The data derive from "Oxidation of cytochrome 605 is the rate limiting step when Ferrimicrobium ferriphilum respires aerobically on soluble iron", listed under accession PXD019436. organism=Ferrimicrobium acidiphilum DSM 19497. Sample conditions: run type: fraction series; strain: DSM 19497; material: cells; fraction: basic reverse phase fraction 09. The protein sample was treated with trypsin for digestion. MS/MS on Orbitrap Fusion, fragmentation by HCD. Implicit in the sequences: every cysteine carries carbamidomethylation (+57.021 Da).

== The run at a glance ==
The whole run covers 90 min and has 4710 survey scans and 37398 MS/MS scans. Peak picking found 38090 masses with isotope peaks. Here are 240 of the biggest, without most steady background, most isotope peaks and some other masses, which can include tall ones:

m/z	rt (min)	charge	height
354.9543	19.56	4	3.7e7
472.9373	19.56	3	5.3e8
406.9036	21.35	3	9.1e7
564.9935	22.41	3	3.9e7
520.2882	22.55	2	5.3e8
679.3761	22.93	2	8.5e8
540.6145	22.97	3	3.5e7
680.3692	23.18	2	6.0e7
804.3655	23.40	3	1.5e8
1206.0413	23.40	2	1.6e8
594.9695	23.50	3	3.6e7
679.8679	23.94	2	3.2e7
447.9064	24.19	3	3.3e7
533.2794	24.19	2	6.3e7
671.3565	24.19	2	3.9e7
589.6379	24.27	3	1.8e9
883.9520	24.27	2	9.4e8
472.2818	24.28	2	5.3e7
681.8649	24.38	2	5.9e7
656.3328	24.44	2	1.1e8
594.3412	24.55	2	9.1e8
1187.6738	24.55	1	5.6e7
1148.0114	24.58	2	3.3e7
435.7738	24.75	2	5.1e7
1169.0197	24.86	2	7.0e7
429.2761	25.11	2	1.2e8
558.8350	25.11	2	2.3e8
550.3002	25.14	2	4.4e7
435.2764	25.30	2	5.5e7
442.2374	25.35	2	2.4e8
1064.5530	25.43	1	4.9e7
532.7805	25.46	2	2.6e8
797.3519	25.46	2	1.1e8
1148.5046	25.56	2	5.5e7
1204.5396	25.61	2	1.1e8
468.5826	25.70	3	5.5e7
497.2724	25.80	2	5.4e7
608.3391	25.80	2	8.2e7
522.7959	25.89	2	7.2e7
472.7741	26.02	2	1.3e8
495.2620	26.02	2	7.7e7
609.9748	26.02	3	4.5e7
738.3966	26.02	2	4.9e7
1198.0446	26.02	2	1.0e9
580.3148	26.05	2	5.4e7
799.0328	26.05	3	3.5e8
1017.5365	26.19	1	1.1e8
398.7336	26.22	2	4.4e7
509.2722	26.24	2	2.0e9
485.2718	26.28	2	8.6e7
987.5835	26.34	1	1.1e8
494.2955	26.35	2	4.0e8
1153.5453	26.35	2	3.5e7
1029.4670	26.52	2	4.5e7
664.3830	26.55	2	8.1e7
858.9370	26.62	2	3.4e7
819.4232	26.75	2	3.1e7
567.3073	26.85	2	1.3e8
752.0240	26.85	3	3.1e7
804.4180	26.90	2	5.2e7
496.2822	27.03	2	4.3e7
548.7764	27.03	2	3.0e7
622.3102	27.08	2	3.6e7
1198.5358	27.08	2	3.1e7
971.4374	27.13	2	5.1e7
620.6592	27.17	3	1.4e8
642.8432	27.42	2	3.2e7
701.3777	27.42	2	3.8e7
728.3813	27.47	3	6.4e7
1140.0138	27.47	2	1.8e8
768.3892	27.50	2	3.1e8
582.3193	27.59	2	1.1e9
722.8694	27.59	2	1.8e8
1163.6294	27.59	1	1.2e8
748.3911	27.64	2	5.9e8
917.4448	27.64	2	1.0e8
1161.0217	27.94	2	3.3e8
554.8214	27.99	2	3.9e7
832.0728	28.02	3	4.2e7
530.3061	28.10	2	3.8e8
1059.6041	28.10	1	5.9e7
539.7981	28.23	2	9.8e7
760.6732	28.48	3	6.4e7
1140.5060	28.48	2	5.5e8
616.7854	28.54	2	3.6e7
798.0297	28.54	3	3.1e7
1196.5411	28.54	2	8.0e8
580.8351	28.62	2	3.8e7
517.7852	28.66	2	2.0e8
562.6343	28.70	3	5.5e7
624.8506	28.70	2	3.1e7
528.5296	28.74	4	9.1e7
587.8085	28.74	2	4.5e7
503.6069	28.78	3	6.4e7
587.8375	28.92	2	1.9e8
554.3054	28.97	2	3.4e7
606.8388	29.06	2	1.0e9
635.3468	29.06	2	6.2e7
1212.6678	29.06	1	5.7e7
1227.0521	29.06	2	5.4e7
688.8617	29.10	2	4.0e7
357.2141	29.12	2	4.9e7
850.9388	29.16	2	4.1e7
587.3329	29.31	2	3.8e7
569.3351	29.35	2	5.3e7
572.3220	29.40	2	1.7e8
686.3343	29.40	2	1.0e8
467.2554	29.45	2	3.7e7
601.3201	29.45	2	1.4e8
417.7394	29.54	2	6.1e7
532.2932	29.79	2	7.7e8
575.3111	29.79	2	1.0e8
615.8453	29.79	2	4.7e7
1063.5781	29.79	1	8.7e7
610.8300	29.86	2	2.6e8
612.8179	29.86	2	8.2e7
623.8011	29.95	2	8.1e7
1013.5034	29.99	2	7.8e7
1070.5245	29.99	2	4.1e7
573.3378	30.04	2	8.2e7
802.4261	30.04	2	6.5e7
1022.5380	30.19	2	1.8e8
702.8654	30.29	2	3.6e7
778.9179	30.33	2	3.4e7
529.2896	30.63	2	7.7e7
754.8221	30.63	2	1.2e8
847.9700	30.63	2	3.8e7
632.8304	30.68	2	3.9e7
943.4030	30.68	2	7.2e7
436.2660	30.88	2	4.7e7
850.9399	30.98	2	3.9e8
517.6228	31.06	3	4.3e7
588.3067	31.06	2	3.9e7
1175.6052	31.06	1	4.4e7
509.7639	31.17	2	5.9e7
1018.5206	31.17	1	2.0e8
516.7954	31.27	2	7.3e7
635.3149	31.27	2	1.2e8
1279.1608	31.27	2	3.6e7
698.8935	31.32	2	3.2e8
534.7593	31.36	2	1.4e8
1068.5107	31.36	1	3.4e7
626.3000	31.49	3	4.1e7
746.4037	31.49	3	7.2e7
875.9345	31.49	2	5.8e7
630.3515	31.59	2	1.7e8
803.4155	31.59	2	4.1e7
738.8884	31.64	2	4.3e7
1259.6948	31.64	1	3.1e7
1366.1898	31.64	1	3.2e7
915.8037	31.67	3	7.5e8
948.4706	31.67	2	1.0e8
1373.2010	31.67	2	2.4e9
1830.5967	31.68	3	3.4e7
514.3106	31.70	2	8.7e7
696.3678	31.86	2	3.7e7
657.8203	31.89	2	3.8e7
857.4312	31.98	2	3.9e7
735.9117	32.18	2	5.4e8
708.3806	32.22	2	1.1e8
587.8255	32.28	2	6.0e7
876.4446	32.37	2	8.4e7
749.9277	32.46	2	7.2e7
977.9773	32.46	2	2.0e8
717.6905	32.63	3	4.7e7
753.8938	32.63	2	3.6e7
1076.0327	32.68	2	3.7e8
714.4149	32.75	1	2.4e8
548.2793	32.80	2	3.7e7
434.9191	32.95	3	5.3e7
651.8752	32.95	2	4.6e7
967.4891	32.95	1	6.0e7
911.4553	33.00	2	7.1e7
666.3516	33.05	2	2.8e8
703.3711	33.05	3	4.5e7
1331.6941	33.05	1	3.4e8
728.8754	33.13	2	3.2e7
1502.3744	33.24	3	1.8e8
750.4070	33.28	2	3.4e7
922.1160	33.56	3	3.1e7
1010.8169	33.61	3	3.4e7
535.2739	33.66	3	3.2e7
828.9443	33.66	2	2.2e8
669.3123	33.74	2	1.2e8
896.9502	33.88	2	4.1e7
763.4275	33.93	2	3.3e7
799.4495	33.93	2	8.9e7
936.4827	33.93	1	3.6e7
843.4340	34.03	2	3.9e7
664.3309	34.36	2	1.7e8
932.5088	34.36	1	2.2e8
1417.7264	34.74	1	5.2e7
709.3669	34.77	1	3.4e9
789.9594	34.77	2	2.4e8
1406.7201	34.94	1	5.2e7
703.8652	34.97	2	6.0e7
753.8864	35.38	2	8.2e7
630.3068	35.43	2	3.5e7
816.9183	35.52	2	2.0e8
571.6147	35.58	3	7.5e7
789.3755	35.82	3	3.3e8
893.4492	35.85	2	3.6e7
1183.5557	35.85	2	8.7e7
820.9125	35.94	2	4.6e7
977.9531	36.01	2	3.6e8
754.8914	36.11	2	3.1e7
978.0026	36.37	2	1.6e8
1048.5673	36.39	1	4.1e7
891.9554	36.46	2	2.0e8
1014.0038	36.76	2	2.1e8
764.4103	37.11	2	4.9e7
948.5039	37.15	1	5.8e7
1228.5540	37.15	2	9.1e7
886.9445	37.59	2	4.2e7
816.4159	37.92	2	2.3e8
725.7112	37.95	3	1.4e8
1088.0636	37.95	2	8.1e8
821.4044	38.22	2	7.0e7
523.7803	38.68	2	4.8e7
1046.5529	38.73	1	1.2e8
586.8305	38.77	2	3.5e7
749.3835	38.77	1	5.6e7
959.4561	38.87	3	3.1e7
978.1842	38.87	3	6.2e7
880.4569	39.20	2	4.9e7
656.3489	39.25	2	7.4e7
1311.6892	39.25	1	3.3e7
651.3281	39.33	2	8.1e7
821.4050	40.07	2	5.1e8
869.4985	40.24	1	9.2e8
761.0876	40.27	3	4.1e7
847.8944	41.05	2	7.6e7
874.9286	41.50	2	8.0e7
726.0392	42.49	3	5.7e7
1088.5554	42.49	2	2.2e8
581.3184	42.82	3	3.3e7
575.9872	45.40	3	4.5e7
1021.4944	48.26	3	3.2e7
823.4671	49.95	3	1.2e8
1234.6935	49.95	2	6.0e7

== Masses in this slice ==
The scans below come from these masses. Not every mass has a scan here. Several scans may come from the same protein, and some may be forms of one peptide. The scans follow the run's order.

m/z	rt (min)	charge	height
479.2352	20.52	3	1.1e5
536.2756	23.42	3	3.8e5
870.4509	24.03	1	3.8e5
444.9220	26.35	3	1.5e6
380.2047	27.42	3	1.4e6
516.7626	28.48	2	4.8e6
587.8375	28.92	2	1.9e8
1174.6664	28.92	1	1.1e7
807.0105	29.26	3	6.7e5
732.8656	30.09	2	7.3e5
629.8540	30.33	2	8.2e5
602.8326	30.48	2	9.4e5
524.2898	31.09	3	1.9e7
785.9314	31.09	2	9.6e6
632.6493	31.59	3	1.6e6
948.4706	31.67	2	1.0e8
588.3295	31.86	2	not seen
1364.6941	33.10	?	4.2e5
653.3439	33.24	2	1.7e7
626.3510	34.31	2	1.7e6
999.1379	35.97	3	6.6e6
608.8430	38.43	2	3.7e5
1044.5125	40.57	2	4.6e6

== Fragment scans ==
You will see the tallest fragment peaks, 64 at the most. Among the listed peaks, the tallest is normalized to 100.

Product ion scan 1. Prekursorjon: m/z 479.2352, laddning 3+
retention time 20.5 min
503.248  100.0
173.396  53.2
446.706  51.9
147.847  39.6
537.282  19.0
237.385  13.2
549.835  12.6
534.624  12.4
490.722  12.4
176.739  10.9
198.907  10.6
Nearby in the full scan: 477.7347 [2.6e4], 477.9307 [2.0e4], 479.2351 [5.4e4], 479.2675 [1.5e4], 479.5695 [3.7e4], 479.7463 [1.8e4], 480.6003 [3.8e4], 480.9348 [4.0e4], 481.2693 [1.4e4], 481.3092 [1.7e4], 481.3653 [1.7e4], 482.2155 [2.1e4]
Fragment ions: y7^2 = 446.706; y8^2 = 503.248
Interpretation: ESTILSDEEKER [0.60] / another sequence or form [0.40]
Source protein: ATP-dependent zinc metalloprotease FtsH (ftsH1, A0A0D8FZ00), if the peptide is right

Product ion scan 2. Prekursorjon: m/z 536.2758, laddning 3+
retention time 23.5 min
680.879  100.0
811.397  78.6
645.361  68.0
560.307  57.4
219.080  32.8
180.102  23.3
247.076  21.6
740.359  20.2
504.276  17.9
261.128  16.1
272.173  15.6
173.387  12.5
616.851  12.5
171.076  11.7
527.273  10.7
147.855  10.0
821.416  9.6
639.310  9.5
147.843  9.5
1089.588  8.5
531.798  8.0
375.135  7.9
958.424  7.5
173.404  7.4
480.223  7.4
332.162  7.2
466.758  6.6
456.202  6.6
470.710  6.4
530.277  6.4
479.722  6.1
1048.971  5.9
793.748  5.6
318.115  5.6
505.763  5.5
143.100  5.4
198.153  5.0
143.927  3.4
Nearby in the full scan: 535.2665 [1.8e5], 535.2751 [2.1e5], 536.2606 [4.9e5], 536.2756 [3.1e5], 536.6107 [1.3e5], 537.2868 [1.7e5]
Fragment ions: y2 = 272.173; y9^2 = 531.798; y10^2 = 560.307; y11^2 = 616.851; y12^2 = 645.361; y13^2 = 680.879; b2 = 247.076; b3 = 318.115; b4 = 375.135; a2 = 219.080; parent-H2O^3 = 530.277
Interpretation: DMAGLGLARPHSEPR [0.90]
Source protein: L-cysteine:1D-myo-inositol 2-amino-2-deoxy-alpha-D-glucopyranoside ligase (mshC, A0A0D8FY50)

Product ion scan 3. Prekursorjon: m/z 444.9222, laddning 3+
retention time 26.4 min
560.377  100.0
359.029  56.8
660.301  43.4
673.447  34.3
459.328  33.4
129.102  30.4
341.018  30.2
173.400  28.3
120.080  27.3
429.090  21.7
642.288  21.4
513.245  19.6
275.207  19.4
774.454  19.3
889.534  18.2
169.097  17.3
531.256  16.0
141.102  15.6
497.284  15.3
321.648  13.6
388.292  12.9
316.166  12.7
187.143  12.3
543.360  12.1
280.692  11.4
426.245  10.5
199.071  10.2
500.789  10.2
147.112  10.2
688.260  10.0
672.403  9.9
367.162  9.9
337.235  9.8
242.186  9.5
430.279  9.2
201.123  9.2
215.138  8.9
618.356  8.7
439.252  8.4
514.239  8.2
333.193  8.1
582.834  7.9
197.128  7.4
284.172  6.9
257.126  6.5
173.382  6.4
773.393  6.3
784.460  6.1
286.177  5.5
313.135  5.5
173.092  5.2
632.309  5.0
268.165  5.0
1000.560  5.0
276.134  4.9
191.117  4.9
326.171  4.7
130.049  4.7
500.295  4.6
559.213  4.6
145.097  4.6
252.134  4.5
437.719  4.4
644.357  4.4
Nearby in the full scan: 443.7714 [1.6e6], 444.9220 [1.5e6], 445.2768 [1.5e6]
Fragment ions: y1 = 147.112; y2 = 275.207; y3 = 388.292; y4 = 459.328; y5 = 560.377; y5^2 = 280.692; y6^2 = 337.235; y8 = 889.534; y10^2 = 582.834; y11^2 = 618.356; b2 = 169.097; b3 = 316.166; b5 = 531.256; b6 = 660.301; b7 = 773.393; y1-H2O = 129.102; y9-NH3 = 1000.560; y9-H2O^2 = 500.295; y9-NH3^2 = 500.789; b5-H2O = 513.245; b6-H2O = 642.288; a2 = 141.102; parent-NH3^3 = 439.252; internal-TA-CO = 145.097; internal-TA = 173.092; internal-IT-CO = 187.143; internal-IT-H2O = 197.128; internal-IT = 215.138; internal-LK = 242.186; internal-ITA-H2O = 268.165; internal-FQ = 276.134; internal-ITA = 286.177; immonium F = 120.080
Interpretation: PAFQSEITALKK [0.99]
Source protein: ATP-dependent zinc metalloprotease FtsH (ftsH1, A0A0D8FZ00)

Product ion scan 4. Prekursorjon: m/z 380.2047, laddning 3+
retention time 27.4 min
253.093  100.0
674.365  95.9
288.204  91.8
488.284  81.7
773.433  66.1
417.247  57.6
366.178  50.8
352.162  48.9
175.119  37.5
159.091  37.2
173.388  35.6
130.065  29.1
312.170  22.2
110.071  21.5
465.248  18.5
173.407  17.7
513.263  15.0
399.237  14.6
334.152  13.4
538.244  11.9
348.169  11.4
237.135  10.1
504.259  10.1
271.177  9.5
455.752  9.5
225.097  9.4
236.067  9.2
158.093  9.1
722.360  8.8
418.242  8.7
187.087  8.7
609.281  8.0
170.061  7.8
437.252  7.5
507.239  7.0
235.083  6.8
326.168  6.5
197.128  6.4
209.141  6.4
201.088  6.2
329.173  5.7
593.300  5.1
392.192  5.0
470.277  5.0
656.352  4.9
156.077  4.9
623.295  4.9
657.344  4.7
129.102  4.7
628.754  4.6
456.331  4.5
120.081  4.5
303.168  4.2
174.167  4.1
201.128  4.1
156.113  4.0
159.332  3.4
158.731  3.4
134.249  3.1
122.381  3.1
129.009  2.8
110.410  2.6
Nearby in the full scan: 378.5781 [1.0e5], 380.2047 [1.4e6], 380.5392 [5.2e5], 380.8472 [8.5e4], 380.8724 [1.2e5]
Fragment ions: y1 = 175.119; y2 = 288.204; y3 = 417.247; y4 = 488.284; y5 = 674.365; y6 = 773.433; y7^2 = 455.752; y8^2 = 513.263; b3 = 366.178; b4 = 465.248; b5^2 = 326.168; b6 = 722.360; y1-NH3 = 158.093; y2-NH3 = 271.177; y3-H2O = 399.237; y4-H2O = 470.277; y5-H2O = 656.352; y5-NH3^2 = 329.173; y8-H2O^2 = 504.259; b3-H2O = 348.169; a4 = 437.252; internal-AE = 201.088; internal-HV-CO = 209.141; internal-DH-CO = 225.097; internal-HV = 237.135; internal-DH = 253.093; internal-DHV = 352.162; internal-DHVW = 538.244; immonium H = 110.071; immonium W = 159.091
Interpretation: LDHVWAEIR [0.99]
Source protein: Alanine racemase N-terminal domain-containing protein (FEAC_15670, A0A0D8FTM9)

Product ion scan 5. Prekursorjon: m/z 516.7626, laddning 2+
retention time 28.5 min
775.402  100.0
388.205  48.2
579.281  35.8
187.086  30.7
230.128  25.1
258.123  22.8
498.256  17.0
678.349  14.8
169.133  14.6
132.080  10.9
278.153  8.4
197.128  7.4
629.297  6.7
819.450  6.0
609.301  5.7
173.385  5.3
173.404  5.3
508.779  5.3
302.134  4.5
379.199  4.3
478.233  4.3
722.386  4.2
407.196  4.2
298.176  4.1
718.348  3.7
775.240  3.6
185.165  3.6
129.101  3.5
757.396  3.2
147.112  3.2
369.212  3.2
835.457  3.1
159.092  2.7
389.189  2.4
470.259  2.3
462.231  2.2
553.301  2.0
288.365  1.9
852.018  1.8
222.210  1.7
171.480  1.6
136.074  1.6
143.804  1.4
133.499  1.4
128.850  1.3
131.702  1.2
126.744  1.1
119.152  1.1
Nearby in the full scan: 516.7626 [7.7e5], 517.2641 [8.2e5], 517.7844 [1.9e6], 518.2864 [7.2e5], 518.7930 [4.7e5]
Fragment ions: y1 = 147.112; y2 = 278.153; y3 = 407.196; y4 = 478.233; y5 = 579.281; y6 = 678.349; y7 = 775.402; y7^2 = 388.205; b2 = 258.123; y1-H2O = 129.101; y3-H2O = 389.189; y7-H2O = 757.396; y7-H2O^2 = 379.199; a2 = 230.128; internal-PV-CO = 169.133; internal-PV = 197.128; internal-PVT = 298.176; internal-TAE = 302.134; internal-PVTA = 369.212; internal-PVTAE = 498.256; internal-PVTAEM = 629.297; immonium W = 159.092
Interpretation: AWPVTAEMK [0.99]
Source protein: Carbon monoxide dehydrogenase large chain (cutL1, A0A0D8FW69)

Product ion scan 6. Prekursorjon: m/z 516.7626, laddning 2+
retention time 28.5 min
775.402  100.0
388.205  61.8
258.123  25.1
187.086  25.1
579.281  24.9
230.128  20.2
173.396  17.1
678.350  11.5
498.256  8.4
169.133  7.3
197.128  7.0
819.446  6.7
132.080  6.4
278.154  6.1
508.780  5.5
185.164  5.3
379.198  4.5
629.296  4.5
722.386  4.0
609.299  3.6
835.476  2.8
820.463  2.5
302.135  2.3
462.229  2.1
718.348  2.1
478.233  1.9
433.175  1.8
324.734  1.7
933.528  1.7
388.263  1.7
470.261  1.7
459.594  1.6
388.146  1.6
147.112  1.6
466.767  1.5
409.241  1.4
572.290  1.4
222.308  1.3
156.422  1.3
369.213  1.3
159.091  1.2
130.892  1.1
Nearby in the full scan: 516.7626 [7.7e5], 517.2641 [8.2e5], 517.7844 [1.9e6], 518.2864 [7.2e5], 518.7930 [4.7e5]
The same precursor as scan 5 and at about the same time. Recurring here: scan 5's b2, y1, y2, y4, y5, y6, y7 and y7^2.
Fragment ions: y1 = 147.112; y2 = 278.154; y4 = 478.233; y5 = 579.281; y6 = 678.350; y7 = 775.402; y7^2 = 388.205; b2 = 258.123; y7-H2O^2 = 379.198; a2 = 230.128; internal-PV-CO = 169.133; internal-PV = 197.128; internal-TAE = 302.135; internal-PVTA = 369.213; internal-TAEM = 433.175; internal-PVTAE = 498.256; internal-PVTAEM = 629.296; immonium W = 159.091
Interpretation: AWPVTAEMK [0.99]
Source protein: Carbon monoxide dehydrogenase large chain (cutL1, A0A0D8FW69)

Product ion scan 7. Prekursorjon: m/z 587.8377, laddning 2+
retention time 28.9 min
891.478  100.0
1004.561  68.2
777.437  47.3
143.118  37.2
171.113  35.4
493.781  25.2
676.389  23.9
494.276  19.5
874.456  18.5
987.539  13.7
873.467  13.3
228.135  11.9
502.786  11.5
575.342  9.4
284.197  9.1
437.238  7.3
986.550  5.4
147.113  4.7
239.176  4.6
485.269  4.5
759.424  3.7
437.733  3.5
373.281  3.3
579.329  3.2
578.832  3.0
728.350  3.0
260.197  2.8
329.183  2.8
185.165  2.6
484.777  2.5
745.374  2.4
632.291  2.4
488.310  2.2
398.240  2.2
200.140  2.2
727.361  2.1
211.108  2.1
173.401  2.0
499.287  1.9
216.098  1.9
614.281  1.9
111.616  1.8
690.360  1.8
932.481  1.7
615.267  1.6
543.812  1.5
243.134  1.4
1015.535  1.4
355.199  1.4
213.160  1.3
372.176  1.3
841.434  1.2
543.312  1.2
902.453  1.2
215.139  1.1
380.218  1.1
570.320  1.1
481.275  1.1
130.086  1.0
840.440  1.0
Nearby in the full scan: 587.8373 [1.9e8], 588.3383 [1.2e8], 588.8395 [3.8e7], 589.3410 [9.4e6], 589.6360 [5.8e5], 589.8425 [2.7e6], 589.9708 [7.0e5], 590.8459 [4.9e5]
Fragment ions: y1 = 147.113; y2 = 260.197; y3 = 373.281; y4 = 488.310; y5 = 575.342; y6 = 676.389; y7 = 777.437; y8 = 891.478; y9 = 1004.561; y9^2 = 502.786; b2 = 171.113; b3 = 284.197; b4 = 398.240; b5 = 499.287; y1-NH3 = 130.086; y7-H2O = 759.424; y7-H2O^2 = 380.218; y8-H2O = 873.467; y8-NH3 = 874.456; y8-H2O^2 = 437.238; y8-NH3^2 = 437.733; y9-H2O = 986.550; y9-NH3 = 987.539; y9-H2O^2 = 493.781; y9-NH3^2 = 494.276; y10-H2O^2 = 543.312; y10-NH3^2 = 543.812; b5-H2O = 481.275; a2 = 143.118; parent-H2O^2 = 578.832; parent-NH3^2 = 579.329; internal-VI-CO = 185.165; internal-IN-CO = 200.140; internal-VI = 213.160; internal-NT = 216.098; internal-IN = 228.135; internal-INT = 329.183
Interpretation: AVINTTSDLLK [0.99]
Source protein: Chromosome partition protein Smc (smc2, A0A0D8FWG2)

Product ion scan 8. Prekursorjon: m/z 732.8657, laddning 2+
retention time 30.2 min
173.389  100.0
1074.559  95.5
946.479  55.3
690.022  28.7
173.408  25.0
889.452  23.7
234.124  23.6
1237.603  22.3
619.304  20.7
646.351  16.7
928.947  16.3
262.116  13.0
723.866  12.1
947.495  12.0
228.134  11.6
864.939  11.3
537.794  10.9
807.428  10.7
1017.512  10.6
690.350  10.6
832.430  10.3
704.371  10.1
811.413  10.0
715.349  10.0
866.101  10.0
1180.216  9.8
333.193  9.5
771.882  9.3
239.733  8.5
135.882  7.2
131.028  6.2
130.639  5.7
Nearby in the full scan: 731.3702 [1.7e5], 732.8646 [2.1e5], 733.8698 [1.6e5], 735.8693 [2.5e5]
Fragment ions: y6 = 646.351; y7 = 832.430; y8 = 889.452; y9 = 946.479; y10 = 1017.512; y12 = 1237.603; y12^2 = 619.304; b2 = 228.134; parent-H2O^2 = 723.866
Interpretation: LNYGAGGWEAATVR [0.90]
Source protein: Carbon monoxide dehydrogenase large chain (cutL1, A0A0D8FW69)

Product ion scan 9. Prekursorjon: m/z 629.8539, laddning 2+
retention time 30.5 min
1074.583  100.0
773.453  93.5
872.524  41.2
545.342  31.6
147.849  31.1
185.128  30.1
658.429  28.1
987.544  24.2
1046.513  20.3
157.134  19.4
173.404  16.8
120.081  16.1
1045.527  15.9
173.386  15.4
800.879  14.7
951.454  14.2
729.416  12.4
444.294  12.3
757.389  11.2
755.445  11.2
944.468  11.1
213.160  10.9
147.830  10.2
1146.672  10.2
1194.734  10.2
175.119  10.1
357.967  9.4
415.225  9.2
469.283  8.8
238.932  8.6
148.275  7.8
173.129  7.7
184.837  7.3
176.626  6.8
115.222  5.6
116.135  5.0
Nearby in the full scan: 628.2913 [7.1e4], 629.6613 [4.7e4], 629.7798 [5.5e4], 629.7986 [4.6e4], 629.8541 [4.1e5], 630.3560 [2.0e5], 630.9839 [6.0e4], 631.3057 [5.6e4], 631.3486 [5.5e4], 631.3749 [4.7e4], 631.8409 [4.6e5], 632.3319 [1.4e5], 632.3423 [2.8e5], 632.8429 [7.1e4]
Fragment ions: y1 = 175.119; y4 = 444.294; y5 = 545.342; y6 = 658.429; y7 = 773.453; y8 = 872.524; y9 = 987.544; y10 = 1074.583; b2 = 185.128; y7-H2O = 755.445; a2 = 157.134
Interpretation: LASDVDLTVVAR [0.99]
Source protein: ATP-dependent zinc metalloprotease FtsH (ftsH1, A0A0D8FZ00)

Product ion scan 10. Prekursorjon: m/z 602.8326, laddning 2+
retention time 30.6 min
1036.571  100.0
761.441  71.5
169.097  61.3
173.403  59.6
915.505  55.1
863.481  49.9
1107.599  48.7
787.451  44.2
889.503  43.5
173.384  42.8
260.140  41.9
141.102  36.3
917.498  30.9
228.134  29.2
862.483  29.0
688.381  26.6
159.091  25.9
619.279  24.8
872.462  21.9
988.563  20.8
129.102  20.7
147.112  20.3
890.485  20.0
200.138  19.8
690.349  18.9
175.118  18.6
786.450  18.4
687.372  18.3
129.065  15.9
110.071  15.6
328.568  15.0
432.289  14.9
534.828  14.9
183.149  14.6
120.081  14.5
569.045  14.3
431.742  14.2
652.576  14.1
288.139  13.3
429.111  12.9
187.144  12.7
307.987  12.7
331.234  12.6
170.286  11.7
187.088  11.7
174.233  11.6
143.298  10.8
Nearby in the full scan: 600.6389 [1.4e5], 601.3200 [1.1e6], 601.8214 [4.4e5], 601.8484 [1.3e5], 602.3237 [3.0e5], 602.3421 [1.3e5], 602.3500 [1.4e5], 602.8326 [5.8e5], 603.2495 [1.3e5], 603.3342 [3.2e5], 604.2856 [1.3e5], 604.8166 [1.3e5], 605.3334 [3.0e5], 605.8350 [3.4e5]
Compared with scan 3, the neutral mass is about 128.09 Da lighter. Shared peaks include scan 3's b2 and y1. Shifted by that mass: that scan's y4 to 331.234 (y3 here), y5 to 432.289 (y4 here), y8 to 761.441 (y7 here).
Fragment ions: y1 = 147.112; y3 = 331.234; y4 = 432.289; y7 = 761.441; y8 = 889.503; y9 = 1036.571; y10 = 1107.599; b2 = 169.097; y1-H2O = 129.102; y8-NH3 = 872.462; a2 = 141.102; immonium F = 120.081
Interpretation: PAFQSEITALK [0.99]
Source protein: ATP-dependent zinc metalloprotease FtsH (ftsH1, A0A0D8FZ00)

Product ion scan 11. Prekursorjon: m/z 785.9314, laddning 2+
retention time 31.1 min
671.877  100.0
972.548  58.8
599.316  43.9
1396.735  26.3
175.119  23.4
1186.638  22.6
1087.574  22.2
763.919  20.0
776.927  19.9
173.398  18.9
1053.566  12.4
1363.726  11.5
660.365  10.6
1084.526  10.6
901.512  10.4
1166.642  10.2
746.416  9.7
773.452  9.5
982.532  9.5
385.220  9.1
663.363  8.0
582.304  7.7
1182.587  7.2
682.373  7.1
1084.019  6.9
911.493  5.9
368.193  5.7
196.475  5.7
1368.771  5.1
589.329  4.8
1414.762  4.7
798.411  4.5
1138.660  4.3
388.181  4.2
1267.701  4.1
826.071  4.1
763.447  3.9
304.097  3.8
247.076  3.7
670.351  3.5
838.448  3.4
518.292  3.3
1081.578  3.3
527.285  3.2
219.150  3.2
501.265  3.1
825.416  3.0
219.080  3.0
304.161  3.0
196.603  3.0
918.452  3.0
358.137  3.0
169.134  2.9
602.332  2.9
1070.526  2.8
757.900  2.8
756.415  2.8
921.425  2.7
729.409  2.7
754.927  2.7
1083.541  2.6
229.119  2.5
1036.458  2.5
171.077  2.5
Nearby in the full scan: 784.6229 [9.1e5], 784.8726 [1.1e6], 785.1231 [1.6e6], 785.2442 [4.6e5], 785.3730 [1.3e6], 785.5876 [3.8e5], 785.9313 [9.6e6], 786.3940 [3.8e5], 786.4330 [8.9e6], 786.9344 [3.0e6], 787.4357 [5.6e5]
Fragment ions: y1 = 175.119; y2 = 304.161; y4 = 518.292; y5 = 589.329; y6 = 660.365; y7 = 773.452; y8 = 901.512; y9 = 972.548; y10 = 1087.574; y11 = 1186.638; y12^2 = 671.877; b2 = 229.119; b3 = 385.220; b5 = 599.316; b6 = 670.351; b7 = 798.411; b8 = 911.493; b9 = 982.532; b10 = 1053.566; b10^2 = 527.285; b11 = 1166.642; b12 = 1267.701; b13 = 1396.735; y3-NH3 = 388.181; y4-NH3 = 501.265; y7-NH3 = 756.415; y12-NH3^2 = 663.363; b3-NH3 = 368.193; a11 = 1138.660; parent-H2O^2 = 776.927
Interpretation: LDRVDAQIAALTER [0.99]
Source protein: Chromosome partition protein Smc (smc2, A0A0D8FWG2)

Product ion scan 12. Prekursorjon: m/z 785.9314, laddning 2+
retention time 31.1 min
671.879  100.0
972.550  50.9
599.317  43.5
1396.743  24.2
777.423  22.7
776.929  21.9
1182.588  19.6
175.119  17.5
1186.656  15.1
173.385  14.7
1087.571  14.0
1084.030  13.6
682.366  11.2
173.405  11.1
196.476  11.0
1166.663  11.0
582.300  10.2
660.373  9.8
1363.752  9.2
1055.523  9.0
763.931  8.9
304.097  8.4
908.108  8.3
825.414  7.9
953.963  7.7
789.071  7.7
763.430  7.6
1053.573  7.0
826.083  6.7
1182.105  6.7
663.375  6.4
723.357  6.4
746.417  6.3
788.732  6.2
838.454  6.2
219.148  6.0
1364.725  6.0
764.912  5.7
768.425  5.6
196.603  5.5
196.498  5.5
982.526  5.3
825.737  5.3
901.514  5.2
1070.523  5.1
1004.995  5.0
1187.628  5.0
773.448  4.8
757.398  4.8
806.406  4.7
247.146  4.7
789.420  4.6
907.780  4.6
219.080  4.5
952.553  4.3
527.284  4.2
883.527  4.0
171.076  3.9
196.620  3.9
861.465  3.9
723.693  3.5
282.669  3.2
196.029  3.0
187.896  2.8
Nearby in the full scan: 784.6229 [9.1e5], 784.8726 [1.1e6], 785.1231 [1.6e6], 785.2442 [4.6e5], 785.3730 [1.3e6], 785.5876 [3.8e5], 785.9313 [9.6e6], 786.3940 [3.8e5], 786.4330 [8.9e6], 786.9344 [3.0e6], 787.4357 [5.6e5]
The same precursor as scan 11 and at about the same time. Shared peaks include scan 11's y1, y6, y7, y8, y9, y10, y11 and y12^2.
Fragment ions: y1 = 175.119; y6 = 660.373; y7 = 773.448; y8 = 901.514; y9 = 972.550; y10 = 1087.571; y11 = 1186.656; y12^2 = 671.879; b5 = 599.317; b9 = 982.526; b10 = 1053.573; b10^2 = 527.284; b11 = 1166.663; b13 = 1396.743; y12-NH3^2 = 663.375; parent-H2O^2 = 776.929; parent-NH3^2 = 777.423
Interpretation: LDRVDAQIAALTER [0.99]
Source protein: Chromosome partition protein Smc (smc2, A0A0D8FWG2)

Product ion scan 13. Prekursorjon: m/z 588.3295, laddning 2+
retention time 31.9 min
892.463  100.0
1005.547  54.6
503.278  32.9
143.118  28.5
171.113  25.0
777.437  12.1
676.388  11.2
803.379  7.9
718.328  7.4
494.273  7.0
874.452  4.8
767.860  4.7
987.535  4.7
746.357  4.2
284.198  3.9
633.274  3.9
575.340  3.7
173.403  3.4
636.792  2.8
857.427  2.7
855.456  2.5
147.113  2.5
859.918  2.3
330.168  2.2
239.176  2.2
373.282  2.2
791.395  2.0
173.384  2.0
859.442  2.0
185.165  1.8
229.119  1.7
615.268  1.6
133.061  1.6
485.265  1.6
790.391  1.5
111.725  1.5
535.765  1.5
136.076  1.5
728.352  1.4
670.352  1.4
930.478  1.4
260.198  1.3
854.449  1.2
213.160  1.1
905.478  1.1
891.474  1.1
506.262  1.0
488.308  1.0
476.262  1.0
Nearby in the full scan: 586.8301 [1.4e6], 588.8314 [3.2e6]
Against scan 7, this peptide measures about 0.98 Da heavier. Recurring here: that scan's b3, y1, y2, y3, y4, y5, y6 and y7. Moved by the same mass, divided by the ion's charge: that scan's y8 to 892.463, y9 to 1005.547, y9^2 to 503.278.
Fragment ions: y1 = 147.113; y2 = 260.198; y3 = 373.282; y4 = 488.308; y5 = 575.340; y6 = 676.388; y7 = 777.437; y8 = 892.463; y9 = 1005.547; y9^2 = 503.278; b2 = 171.113; b3 = 284.198; b8 = 803.379; y8-H2O = 874.452; y9-H2O = 987.535; y9-H2O^2 = 494.273; a2 = 143.118; internal-VI-CO = 185.165; internal-VI = 213.160; internal-IN[Deamidated] = 229.119; internal-IN[Deamidated]T = 330.168
Interpretation: AVIN[Deamidated]TTSDLLK [0.99]
Source protein: Chromosome partition protein Smc (smc2, A0A0D8FWG2)

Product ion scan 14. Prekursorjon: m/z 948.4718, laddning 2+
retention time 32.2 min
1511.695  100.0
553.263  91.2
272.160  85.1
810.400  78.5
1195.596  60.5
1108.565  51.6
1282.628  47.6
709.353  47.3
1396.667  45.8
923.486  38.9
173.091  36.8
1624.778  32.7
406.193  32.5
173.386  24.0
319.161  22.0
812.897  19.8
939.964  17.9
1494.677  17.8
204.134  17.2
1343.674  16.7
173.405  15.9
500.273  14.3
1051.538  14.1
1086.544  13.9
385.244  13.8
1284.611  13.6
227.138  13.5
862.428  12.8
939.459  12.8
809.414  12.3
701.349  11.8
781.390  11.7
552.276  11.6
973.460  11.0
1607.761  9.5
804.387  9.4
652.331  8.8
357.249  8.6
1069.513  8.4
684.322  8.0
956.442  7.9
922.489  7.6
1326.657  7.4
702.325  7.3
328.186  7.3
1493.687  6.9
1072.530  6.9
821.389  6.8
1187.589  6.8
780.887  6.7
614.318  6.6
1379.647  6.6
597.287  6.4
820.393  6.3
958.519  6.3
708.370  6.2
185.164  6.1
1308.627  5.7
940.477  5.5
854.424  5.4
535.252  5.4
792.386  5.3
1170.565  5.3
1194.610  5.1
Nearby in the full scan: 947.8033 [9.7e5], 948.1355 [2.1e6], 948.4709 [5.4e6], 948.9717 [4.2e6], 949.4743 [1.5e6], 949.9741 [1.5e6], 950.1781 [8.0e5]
Fragment ions: y2 = 204.134; y3 = 319.161; y4 = 406.193; y5 = 553.263; y6 = 652.331; y7 = 709.353; y8 = 810.400; y9 = 923.486; y10 = 1051.538; y11 = 1108.565; y12 = 1195.596; y13 = 1282.628; y14 = 1396.667; y15 = 1511.695; y16 = 1624.778; y16^2 = 812.897; y17^2 = 862.428; b2 = 173.091; b3 = 272.160; b4 = 385.244; b5 = 500.273; b6 = 614.318; b7 = 701.349; b10 = 973.460; b11 = 1086.544; b12 = 1187.589; b14 = 1343.674; y5-H2O = 535.252; y8-H2O = 792.386; y14-NH3 = 1379.647; y15-H2O = 1493.687; y15-NH3 = 1494.677; y16-NH3 = 1607.761; y16-NH3^2 = 804.387; b6-NH3 = 597.287; b7-NH3 = 684.322; b10-NH3 = 956.442; b11-NH3 = 1069.513; b12-NH3 = 1170.565; b14-NH3 = 1326.657; a4 = 357.249; parent-H2O^2 = 939.459; parent-NH3^2 = 939.964; internal-VID = 328.186
Interpretation: TAVIDNSSGQITGVFSN[Deamidated]GK [0.99]
Source protein: ATP-dependent zinc metalloprotease FtsH (ftsH1, A0A0D8FZ00)

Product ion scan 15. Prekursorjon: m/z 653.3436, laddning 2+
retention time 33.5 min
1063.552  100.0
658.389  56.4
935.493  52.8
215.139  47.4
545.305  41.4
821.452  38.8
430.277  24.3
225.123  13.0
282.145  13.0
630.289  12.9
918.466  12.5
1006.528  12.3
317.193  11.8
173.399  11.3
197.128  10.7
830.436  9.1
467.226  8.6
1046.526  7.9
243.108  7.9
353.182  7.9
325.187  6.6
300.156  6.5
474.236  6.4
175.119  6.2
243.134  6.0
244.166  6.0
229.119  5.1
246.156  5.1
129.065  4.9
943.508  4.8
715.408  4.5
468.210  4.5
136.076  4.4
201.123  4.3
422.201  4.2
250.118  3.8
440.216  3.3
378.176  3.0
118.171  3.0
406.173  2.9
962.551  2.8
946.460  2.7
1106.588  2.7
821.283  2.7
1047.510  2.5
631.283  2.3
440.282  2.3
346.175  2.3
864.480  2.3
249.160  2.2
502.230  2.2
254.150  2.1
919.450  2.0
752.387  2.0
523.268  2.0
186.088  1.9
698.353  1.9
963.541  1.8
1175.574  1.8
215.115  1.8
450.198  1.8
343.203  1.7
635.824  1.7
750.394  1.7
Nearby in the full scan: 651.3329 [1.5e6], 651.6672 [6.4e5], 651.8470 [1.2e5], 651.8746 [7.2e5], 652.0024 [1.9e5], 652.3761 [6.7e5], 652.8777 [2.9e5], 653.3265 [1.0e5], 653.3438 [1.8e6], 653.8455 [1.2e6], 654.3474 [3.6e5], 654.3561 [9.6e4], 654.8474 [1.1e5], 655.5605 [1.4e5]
Fragment ions: y1 = 175.119; y2 = 246.156; y3 = 317.193; y4 = 430.277; y5 = 545.305; y6 = 658.389; y7 = 821.452; y8 = 935.493; y9 = 1006.528; y10 = 1063.552; b2 = 243.134; b3 = 300.156; y8-NH3 = 918.466; y10-NH3 = 1046.526; b2-H2O = 225.123; b3-H2O = 282.145; b4-H2O = 353.182; b5-H2O = 467.226; b5-NH3 = 468.210; b6-H2O = 630.289; a2 = 215.139; internal-GA = 129.065; internal-AN = 186.088; internal-LD-CO = 201.123; internal-LD = 229.119; internal-GAN = 243.108; internal-GANY = 406.173; immonium Y = 136.076
Interpretation: EIGANYLDLAAR [0.99]
Source protein: L-cysteine:1D-myo-inositol 2-amino-2-deoxy-alpha-D-glucopyranoside ligase (mshC, A0A0D8FY50)

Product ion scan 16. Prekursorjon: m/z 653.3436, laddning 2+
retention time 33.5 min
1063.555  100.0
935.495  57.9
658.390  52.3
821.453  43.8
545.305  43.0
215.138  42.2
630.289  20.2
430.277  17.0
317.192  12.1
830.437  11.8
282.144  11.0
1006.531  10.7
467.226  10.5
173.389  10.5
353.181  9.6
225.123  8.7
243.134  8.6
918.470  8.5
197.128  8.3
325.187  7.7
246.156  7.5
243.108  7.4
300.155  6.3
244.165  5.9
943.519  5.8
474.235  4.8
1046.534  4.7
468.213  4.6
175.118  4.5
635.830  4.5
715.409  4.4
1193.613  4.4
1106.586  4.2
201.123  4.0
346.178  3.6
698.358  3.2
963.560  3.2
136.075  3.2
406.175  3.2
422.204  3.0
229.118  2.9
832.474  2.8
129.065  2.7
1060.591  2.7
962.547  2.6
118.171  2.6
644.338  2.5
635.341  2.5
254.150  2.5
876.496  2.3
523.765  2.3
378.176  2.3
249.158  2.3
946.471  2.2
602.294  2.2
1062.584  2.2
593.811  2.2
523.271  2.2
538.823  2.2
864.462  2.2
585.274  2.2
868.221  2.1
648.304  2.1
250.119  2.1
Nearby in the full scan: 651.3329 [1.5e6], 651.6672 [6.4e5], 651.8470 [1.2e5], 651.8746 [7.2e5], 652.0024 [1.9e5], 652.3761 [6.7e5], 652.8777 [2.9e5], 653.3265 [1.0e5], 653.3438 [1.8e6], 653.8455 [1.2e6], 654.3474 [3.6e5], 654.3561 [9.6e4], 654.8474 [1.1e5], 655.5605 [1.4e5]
Same precursor as scan 15 and at about the same time. The peaks in common include that scan's y3, y4, y5, y6, y7, y8, y9 and y10.
Fragment ions: y1 = 175.118; y2 = 246.156; y3 = 317.192; y4 = 430.277; y5 = 545.305; y6 = 658.390; y7 = 821.453; y8 = 935.495; y9 = 1006.531; y10 = 1063.555; b2 = 243.134; b3 = 300.155; b6 = 648.304; y8-NH3 = 918.470; y10-NH3 = 1046.534; y10-H2O^2 = 523.271; y10-NH3^2 = 523.765; b2-H2O = 225.123; b3-H2O = 282.144; b4-H2O = 353.181; b5-H2O = 467.226; b5-NH3 = 468.213; b6-H2O = 630.289; a2 = 215.138; parent-H2O^2 = 644.338; internal-GA = 129.065; internal-LD-CO = 201.123; internal-LD = 229.118; internal-GAN = 243.108; internal-GANY = 406.175; immonium Y = 136.075
Interpretation: EIGANYLDLAAR [0.99]
Source protein: L-cysteine:1D-myo-inositol 2-amino-2-deoxy-alpha-D-glucopyranoside ligase (mshC, A0A0D8FY50)

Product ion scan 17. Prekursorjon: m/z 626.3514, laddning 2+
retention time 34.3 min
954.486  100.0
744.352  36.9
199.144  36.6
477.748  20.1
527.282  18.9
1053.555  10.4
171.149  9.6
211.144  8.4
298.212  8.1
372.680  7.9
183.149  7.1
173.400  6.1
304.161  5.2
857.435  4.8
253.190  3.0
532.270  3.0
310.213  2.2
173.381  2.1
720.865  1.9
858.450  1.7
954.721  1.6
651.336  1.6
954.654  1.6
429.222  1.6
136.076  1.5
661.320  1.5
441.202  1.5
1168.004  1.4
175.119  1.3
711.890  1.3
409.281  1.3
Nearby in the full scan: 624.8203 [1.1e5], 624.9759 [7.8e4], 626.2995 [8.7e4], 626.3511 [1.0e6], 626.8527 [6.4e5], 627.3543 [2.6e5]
Fragment ions: y1 = 175.119; y2 = 304.161; y4 = 532.270; y6 = 744.352; y6^2 = 372.680; y7 = 857.435; y7^2 = 429.222; y8 = 954.486; y8^2 = 477.748; y9 = 1053.555; y9^2 = 527.282; b2 = 199.144; b3 = 298.212; a2 = 171.149; internal-PL-CO = 183.149; internal-PL = 211.144; internal-VPL = 310.213; internal-VVPL = 409.281; internal-PLPDLD = 651.336
Interpretation: VVVPLPDLDER [0.99]
Source protein: ATP-dependent zinc metalloprotease FtsH (ftsH1, A0A0D8FZ00)

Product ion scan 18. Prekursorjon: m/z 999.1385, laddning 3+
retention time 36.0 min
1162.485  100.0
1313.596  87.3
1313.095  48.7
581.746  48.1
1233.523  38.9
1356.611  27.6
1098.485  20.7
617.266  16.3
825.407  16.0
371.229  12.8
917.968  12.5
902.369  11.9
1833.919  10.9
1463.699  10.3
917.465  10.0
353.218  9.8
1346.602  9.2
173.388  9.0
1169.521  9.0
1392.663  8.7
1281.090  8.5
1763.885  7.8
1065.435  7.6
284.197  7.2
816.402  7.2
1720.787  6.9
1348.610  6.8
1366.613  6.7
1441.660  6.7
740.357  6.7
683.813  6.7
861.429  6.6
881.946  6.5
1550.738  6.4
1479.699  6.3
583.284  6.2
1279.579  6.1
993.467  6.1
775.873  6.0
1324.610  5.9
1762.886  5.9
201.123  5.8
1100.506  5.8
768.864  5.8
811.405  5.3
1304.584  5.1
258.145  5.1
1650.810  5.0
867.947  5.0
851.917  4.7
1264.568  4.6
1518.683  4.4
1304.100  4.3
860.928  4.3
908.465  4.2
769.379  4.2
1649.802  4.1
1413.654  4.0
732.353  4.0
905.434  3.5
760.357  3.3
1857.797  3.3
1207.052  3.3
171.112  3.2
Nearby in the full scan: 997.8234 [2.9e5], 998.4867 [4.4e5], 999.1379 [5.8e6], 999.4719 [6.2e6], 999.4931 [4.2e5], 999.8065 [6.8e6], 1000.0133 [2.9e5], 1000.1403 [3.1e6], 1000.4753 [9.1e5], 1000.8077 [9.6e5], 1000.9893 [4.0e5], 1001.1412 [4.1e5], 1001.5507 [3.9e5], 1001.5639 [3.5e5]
Fragment ions: y5 = 583.284; y8 = 902.369; y9 = 1065.435; y10 = 1162.485; y10^2 = 581.746; y11 = 1233.523; y11^2 = 617.266; y12 = 1346.602; y14 = 1518.683; y17 = 1857.797; y23^2 = 1264.568; y24^2 = 1313.095; y25^2 = 1356.611; y27^2 = 1441.660; b2 = 171.112; b3 = 284.197; b4 = 371.229; b16 = 1649.802; b16^2 = 825.407; b17 = 1762.886; b17^2 = 881.946; b18 = 1833.919; b18^2 = 917.465; b23^2 = 1207.052; y10-CH4SO = 1098.485; y11-CH4SO = 1169.521; y24-CH4SO^2 = 1281.090; y24-H2O^2 = 1304.100; y24-NH3^2 = 1304.584; y25-CH4SO^2 = 1324.610; b4-H2O = 353.218; b16-H2O^2 = 816.402; b18-H2O^2 = 908.465; parent-NH3^3 = 993.467; internal-IS = 201.123; internal-GIS = 258.145; b18^2 iso1 = 917.968; y24^2 iso1 = 1313.596; b16 iso1 = 1650.810; b17 iso1 = 1763.885
Interpretation: LGISPDDVEVLHSDTAIAPYGM[Oxidation]DTYGSR [0.90]
Source protein: Carbon monoxide dehydrogenase large chain (cutL1, A0A0D8FW69)

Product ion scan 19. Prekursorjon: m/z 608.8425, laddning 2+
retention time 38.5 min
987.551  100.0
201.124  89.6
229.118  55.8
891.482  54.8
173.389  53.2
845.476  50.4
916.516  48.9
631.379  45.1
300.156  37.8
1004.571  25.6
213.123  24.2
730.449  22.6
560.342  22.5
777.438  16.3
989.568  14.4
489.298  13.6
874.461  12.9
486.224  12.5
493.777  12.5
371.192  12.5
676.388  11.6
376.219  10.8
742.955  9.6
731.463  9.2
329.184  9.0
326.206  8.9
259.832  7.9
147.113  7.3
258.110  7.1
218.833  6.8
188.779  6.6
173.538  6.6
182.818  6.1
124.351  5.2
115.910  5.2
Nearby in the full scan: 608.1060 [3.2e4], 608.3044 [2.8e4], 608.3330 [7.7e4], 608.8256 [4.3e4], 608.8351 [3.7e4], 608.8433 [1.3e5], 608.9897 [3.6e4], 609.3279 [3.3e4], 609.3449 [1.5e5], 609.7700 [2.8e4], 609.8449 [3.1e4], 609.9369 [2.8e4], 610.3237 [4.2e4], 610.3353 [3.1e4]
Against scan 7, the neutral mass is about 42.01 Da heavier. The peaks in common include scan 7's y1, y6, y7, y8 and y9. Moved by the same mass: that scan's b2 to 213.123, b3 to 326.206.
Fragment ions: y1 = 147.113; y6 = 676.388; y7 = 777.438; y8 = 891.482; y9 = 1004.571; b2 = 213.123; b3 = 326.206; y8-NH3 = 874.461; y9-NH3 = 987.551; y9-H2O^2 = 493.777; internal-INT = 329.184
Interpretation: [Acetyl]-AVINTTSDLLK [0.99]
Source protein: Chromosome partition protein Smc (smc2, A0A0D8FWG2)
Probable second peptide in the scan: DIAADVAAITGAK, charge 2, m/z 608.33; its peaks: b2 = 229.118; b3 = 300.156; b4 = 371.192; y4 = 376.219; y6 = 560.342; y7 = 631.379; y8 = 730.449; y9 = 845.476; y10 = 916.516

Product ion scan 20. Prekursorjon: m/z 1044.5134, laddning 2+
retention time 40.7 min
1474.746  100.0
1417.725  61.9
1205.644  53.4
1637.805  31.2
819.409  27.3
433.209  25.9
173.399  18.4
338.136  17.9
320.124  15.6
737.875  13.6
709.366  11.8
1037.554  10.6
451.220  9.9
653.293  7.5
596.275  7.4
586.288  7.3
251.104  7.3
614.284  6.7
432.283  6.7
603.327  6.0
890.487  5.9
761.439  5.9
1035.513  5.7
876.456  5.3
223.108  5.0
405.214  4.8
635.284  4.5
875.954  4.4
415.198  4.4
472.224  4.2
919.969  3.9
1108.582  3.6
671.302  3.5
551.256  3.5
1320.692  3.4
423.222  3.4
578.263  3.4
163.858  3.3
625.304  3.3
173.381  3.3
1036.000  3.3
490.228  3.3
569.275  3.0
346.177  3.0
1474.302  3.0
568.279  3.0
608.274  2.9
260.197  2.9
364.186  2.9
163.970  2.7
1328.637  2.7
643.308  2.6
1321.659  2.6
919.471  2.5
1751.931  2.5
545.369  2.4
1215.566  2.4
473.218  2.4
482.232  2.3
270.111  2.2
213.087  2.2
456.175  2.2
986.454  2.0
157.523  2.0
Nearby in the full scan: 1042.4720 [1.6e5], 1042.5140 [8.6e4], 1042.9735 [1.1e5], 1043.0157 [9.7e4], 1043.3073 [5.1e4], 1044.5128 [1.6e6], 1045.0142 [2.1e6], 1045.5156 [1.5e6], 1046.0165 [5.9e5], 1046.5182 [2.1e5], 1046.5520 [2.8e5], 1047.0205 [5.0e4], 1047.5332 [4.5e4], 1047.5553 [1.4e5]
Fragment ions: y2 = 260.197; y4 = 432.283; y5 = 545.369; y7 = 761.439; y8 = 890.487; y9 = 1037.554; y10 = 1108.582; y11 = 1205.644; y11^2 = 603.327; y13 = 1417.725; y13^2 = 709.366; y14 = 1474.746; y14^2 = 737.875; y15 = 1637.805; y15^2 = 819.409; y16^2 = 875.954; y17^2 = 919.471; b2 = 251.104; b3 = 338.136; b4 = 451.220; b5 = 614.284; b6 = 671.302; b3-H2O = 320.124; b4-H2O = 433.209; b5-H2O = 596.275; b6-H2O = 653.293; a2 = 223.108; a4 = 423.222; a5 = 586.288; a6 = 643.308; parent-H2O^2 = 1035.513; parent-NH3^2 = 1036.000; internal-PD = 213.087; internal-GPD = 270.111; internal-YSL-H2O = 346.177; internal-YSL = 364.186; y16^2 iso1 = 876.456; y17^2 iso1 = 919.969
Interpretation: SYSLYGPDPAFQ[Deamidated]SEITALK [0.99]
Source protein: ATP-dependent zinc metalloprotease FtsH (ftsH1, A0A0D8FZ00)

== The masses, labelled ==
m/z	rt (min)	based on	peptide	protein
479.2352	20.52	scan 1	ESTILSDEEKER (uncertain)	ftsH1, if the peptide is right
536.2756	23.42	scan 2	DMAGLGLARPHSEPR	mshC
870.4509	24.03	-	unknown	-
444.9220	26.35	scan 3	PAFQSEITALKK	ftsH1
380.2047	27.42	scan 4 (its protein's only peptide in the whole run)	LDHVWAEIR	Alanine racemase N-terminal domain-containing protein (A0A0D8FTM9) (rests on one peptide)
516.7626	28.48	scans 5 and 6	AWPVTAEMK	cutL1
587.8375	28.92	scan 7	AVINTTSDLLK	smc2
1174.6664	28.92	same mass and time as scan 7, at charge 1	AVINTTSDLLK	smc2
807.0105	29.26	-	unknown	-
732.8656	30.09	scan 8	LNYGAGGWEAATVR	cutL1
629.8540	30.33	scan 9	LASDVDLTVVAR	ftsH1
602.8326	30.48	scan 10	PAFQSEITALK	ftsH1
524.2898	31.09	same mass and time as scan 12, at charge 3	LDRVDAQIAALTER	smc2
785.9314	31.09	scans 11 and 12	LDRVDAQIAALTER	smc2
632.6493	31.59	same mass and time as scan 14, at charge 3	TAVIDNSSGQITGVFSN[Deamidated]GK	ftsH1
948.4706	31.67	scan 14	TAVIDNSSGQITGVFSN[Deamidated]GK	ftsH1
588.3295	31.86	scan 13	AVIN[Deamidated]TTSDLLK	smc2
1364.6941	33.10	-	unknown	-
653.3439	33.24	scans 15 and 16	EIGANYLDLAAR	mshC
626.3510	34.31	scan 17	VVVPLPDLDER	ftsH1
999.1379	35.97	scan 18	LGISPDDVEVLHSDTAIAPYGM[Oxidation]DTYGSR	cutL1
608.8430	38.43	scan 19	[Acetyl]-AVINTTSDLLK	smc2
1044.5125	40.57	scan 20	SYSLYGPDPAFQ[Deamidated]SEITALK	ftsH1

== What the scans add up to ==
- Scans 2, 15 and 16: 2 peptides of L-cysteine:1D-myo-inositol 2-amino-2-deoxy-alpha-D-glucopyranoside ligase (mshC, A0A0D8FY50). These scans cover residues 77-88 and 96-110 of its 373 residues.
- Scans 3, 9, 10, 14, 17 and 20: 6 peptides of ATP-dependent zinc metalloprotease FtsH (ftsH1, A0A0D8FZ00). These scans cover residues 91-129, 361-371 and 384-395 of its 679 residues. Scan 1 may belong here too.
- Scans 5, 6, 8 and 18: 3 peptides of Carbon monoxide dehydrogenase large chain (cutL1, A0A0D8FW69). These scans cover residues 90-98, 481-494 and 526-553 of its 792 residues.
- Scans 7, 11, 12, 13 and 19: 2 peptides of Chromosome partition protein Smc (smc2, A0A0D8FWG2). These scans cover residues 2-12 and 68-81 of its 286 residues.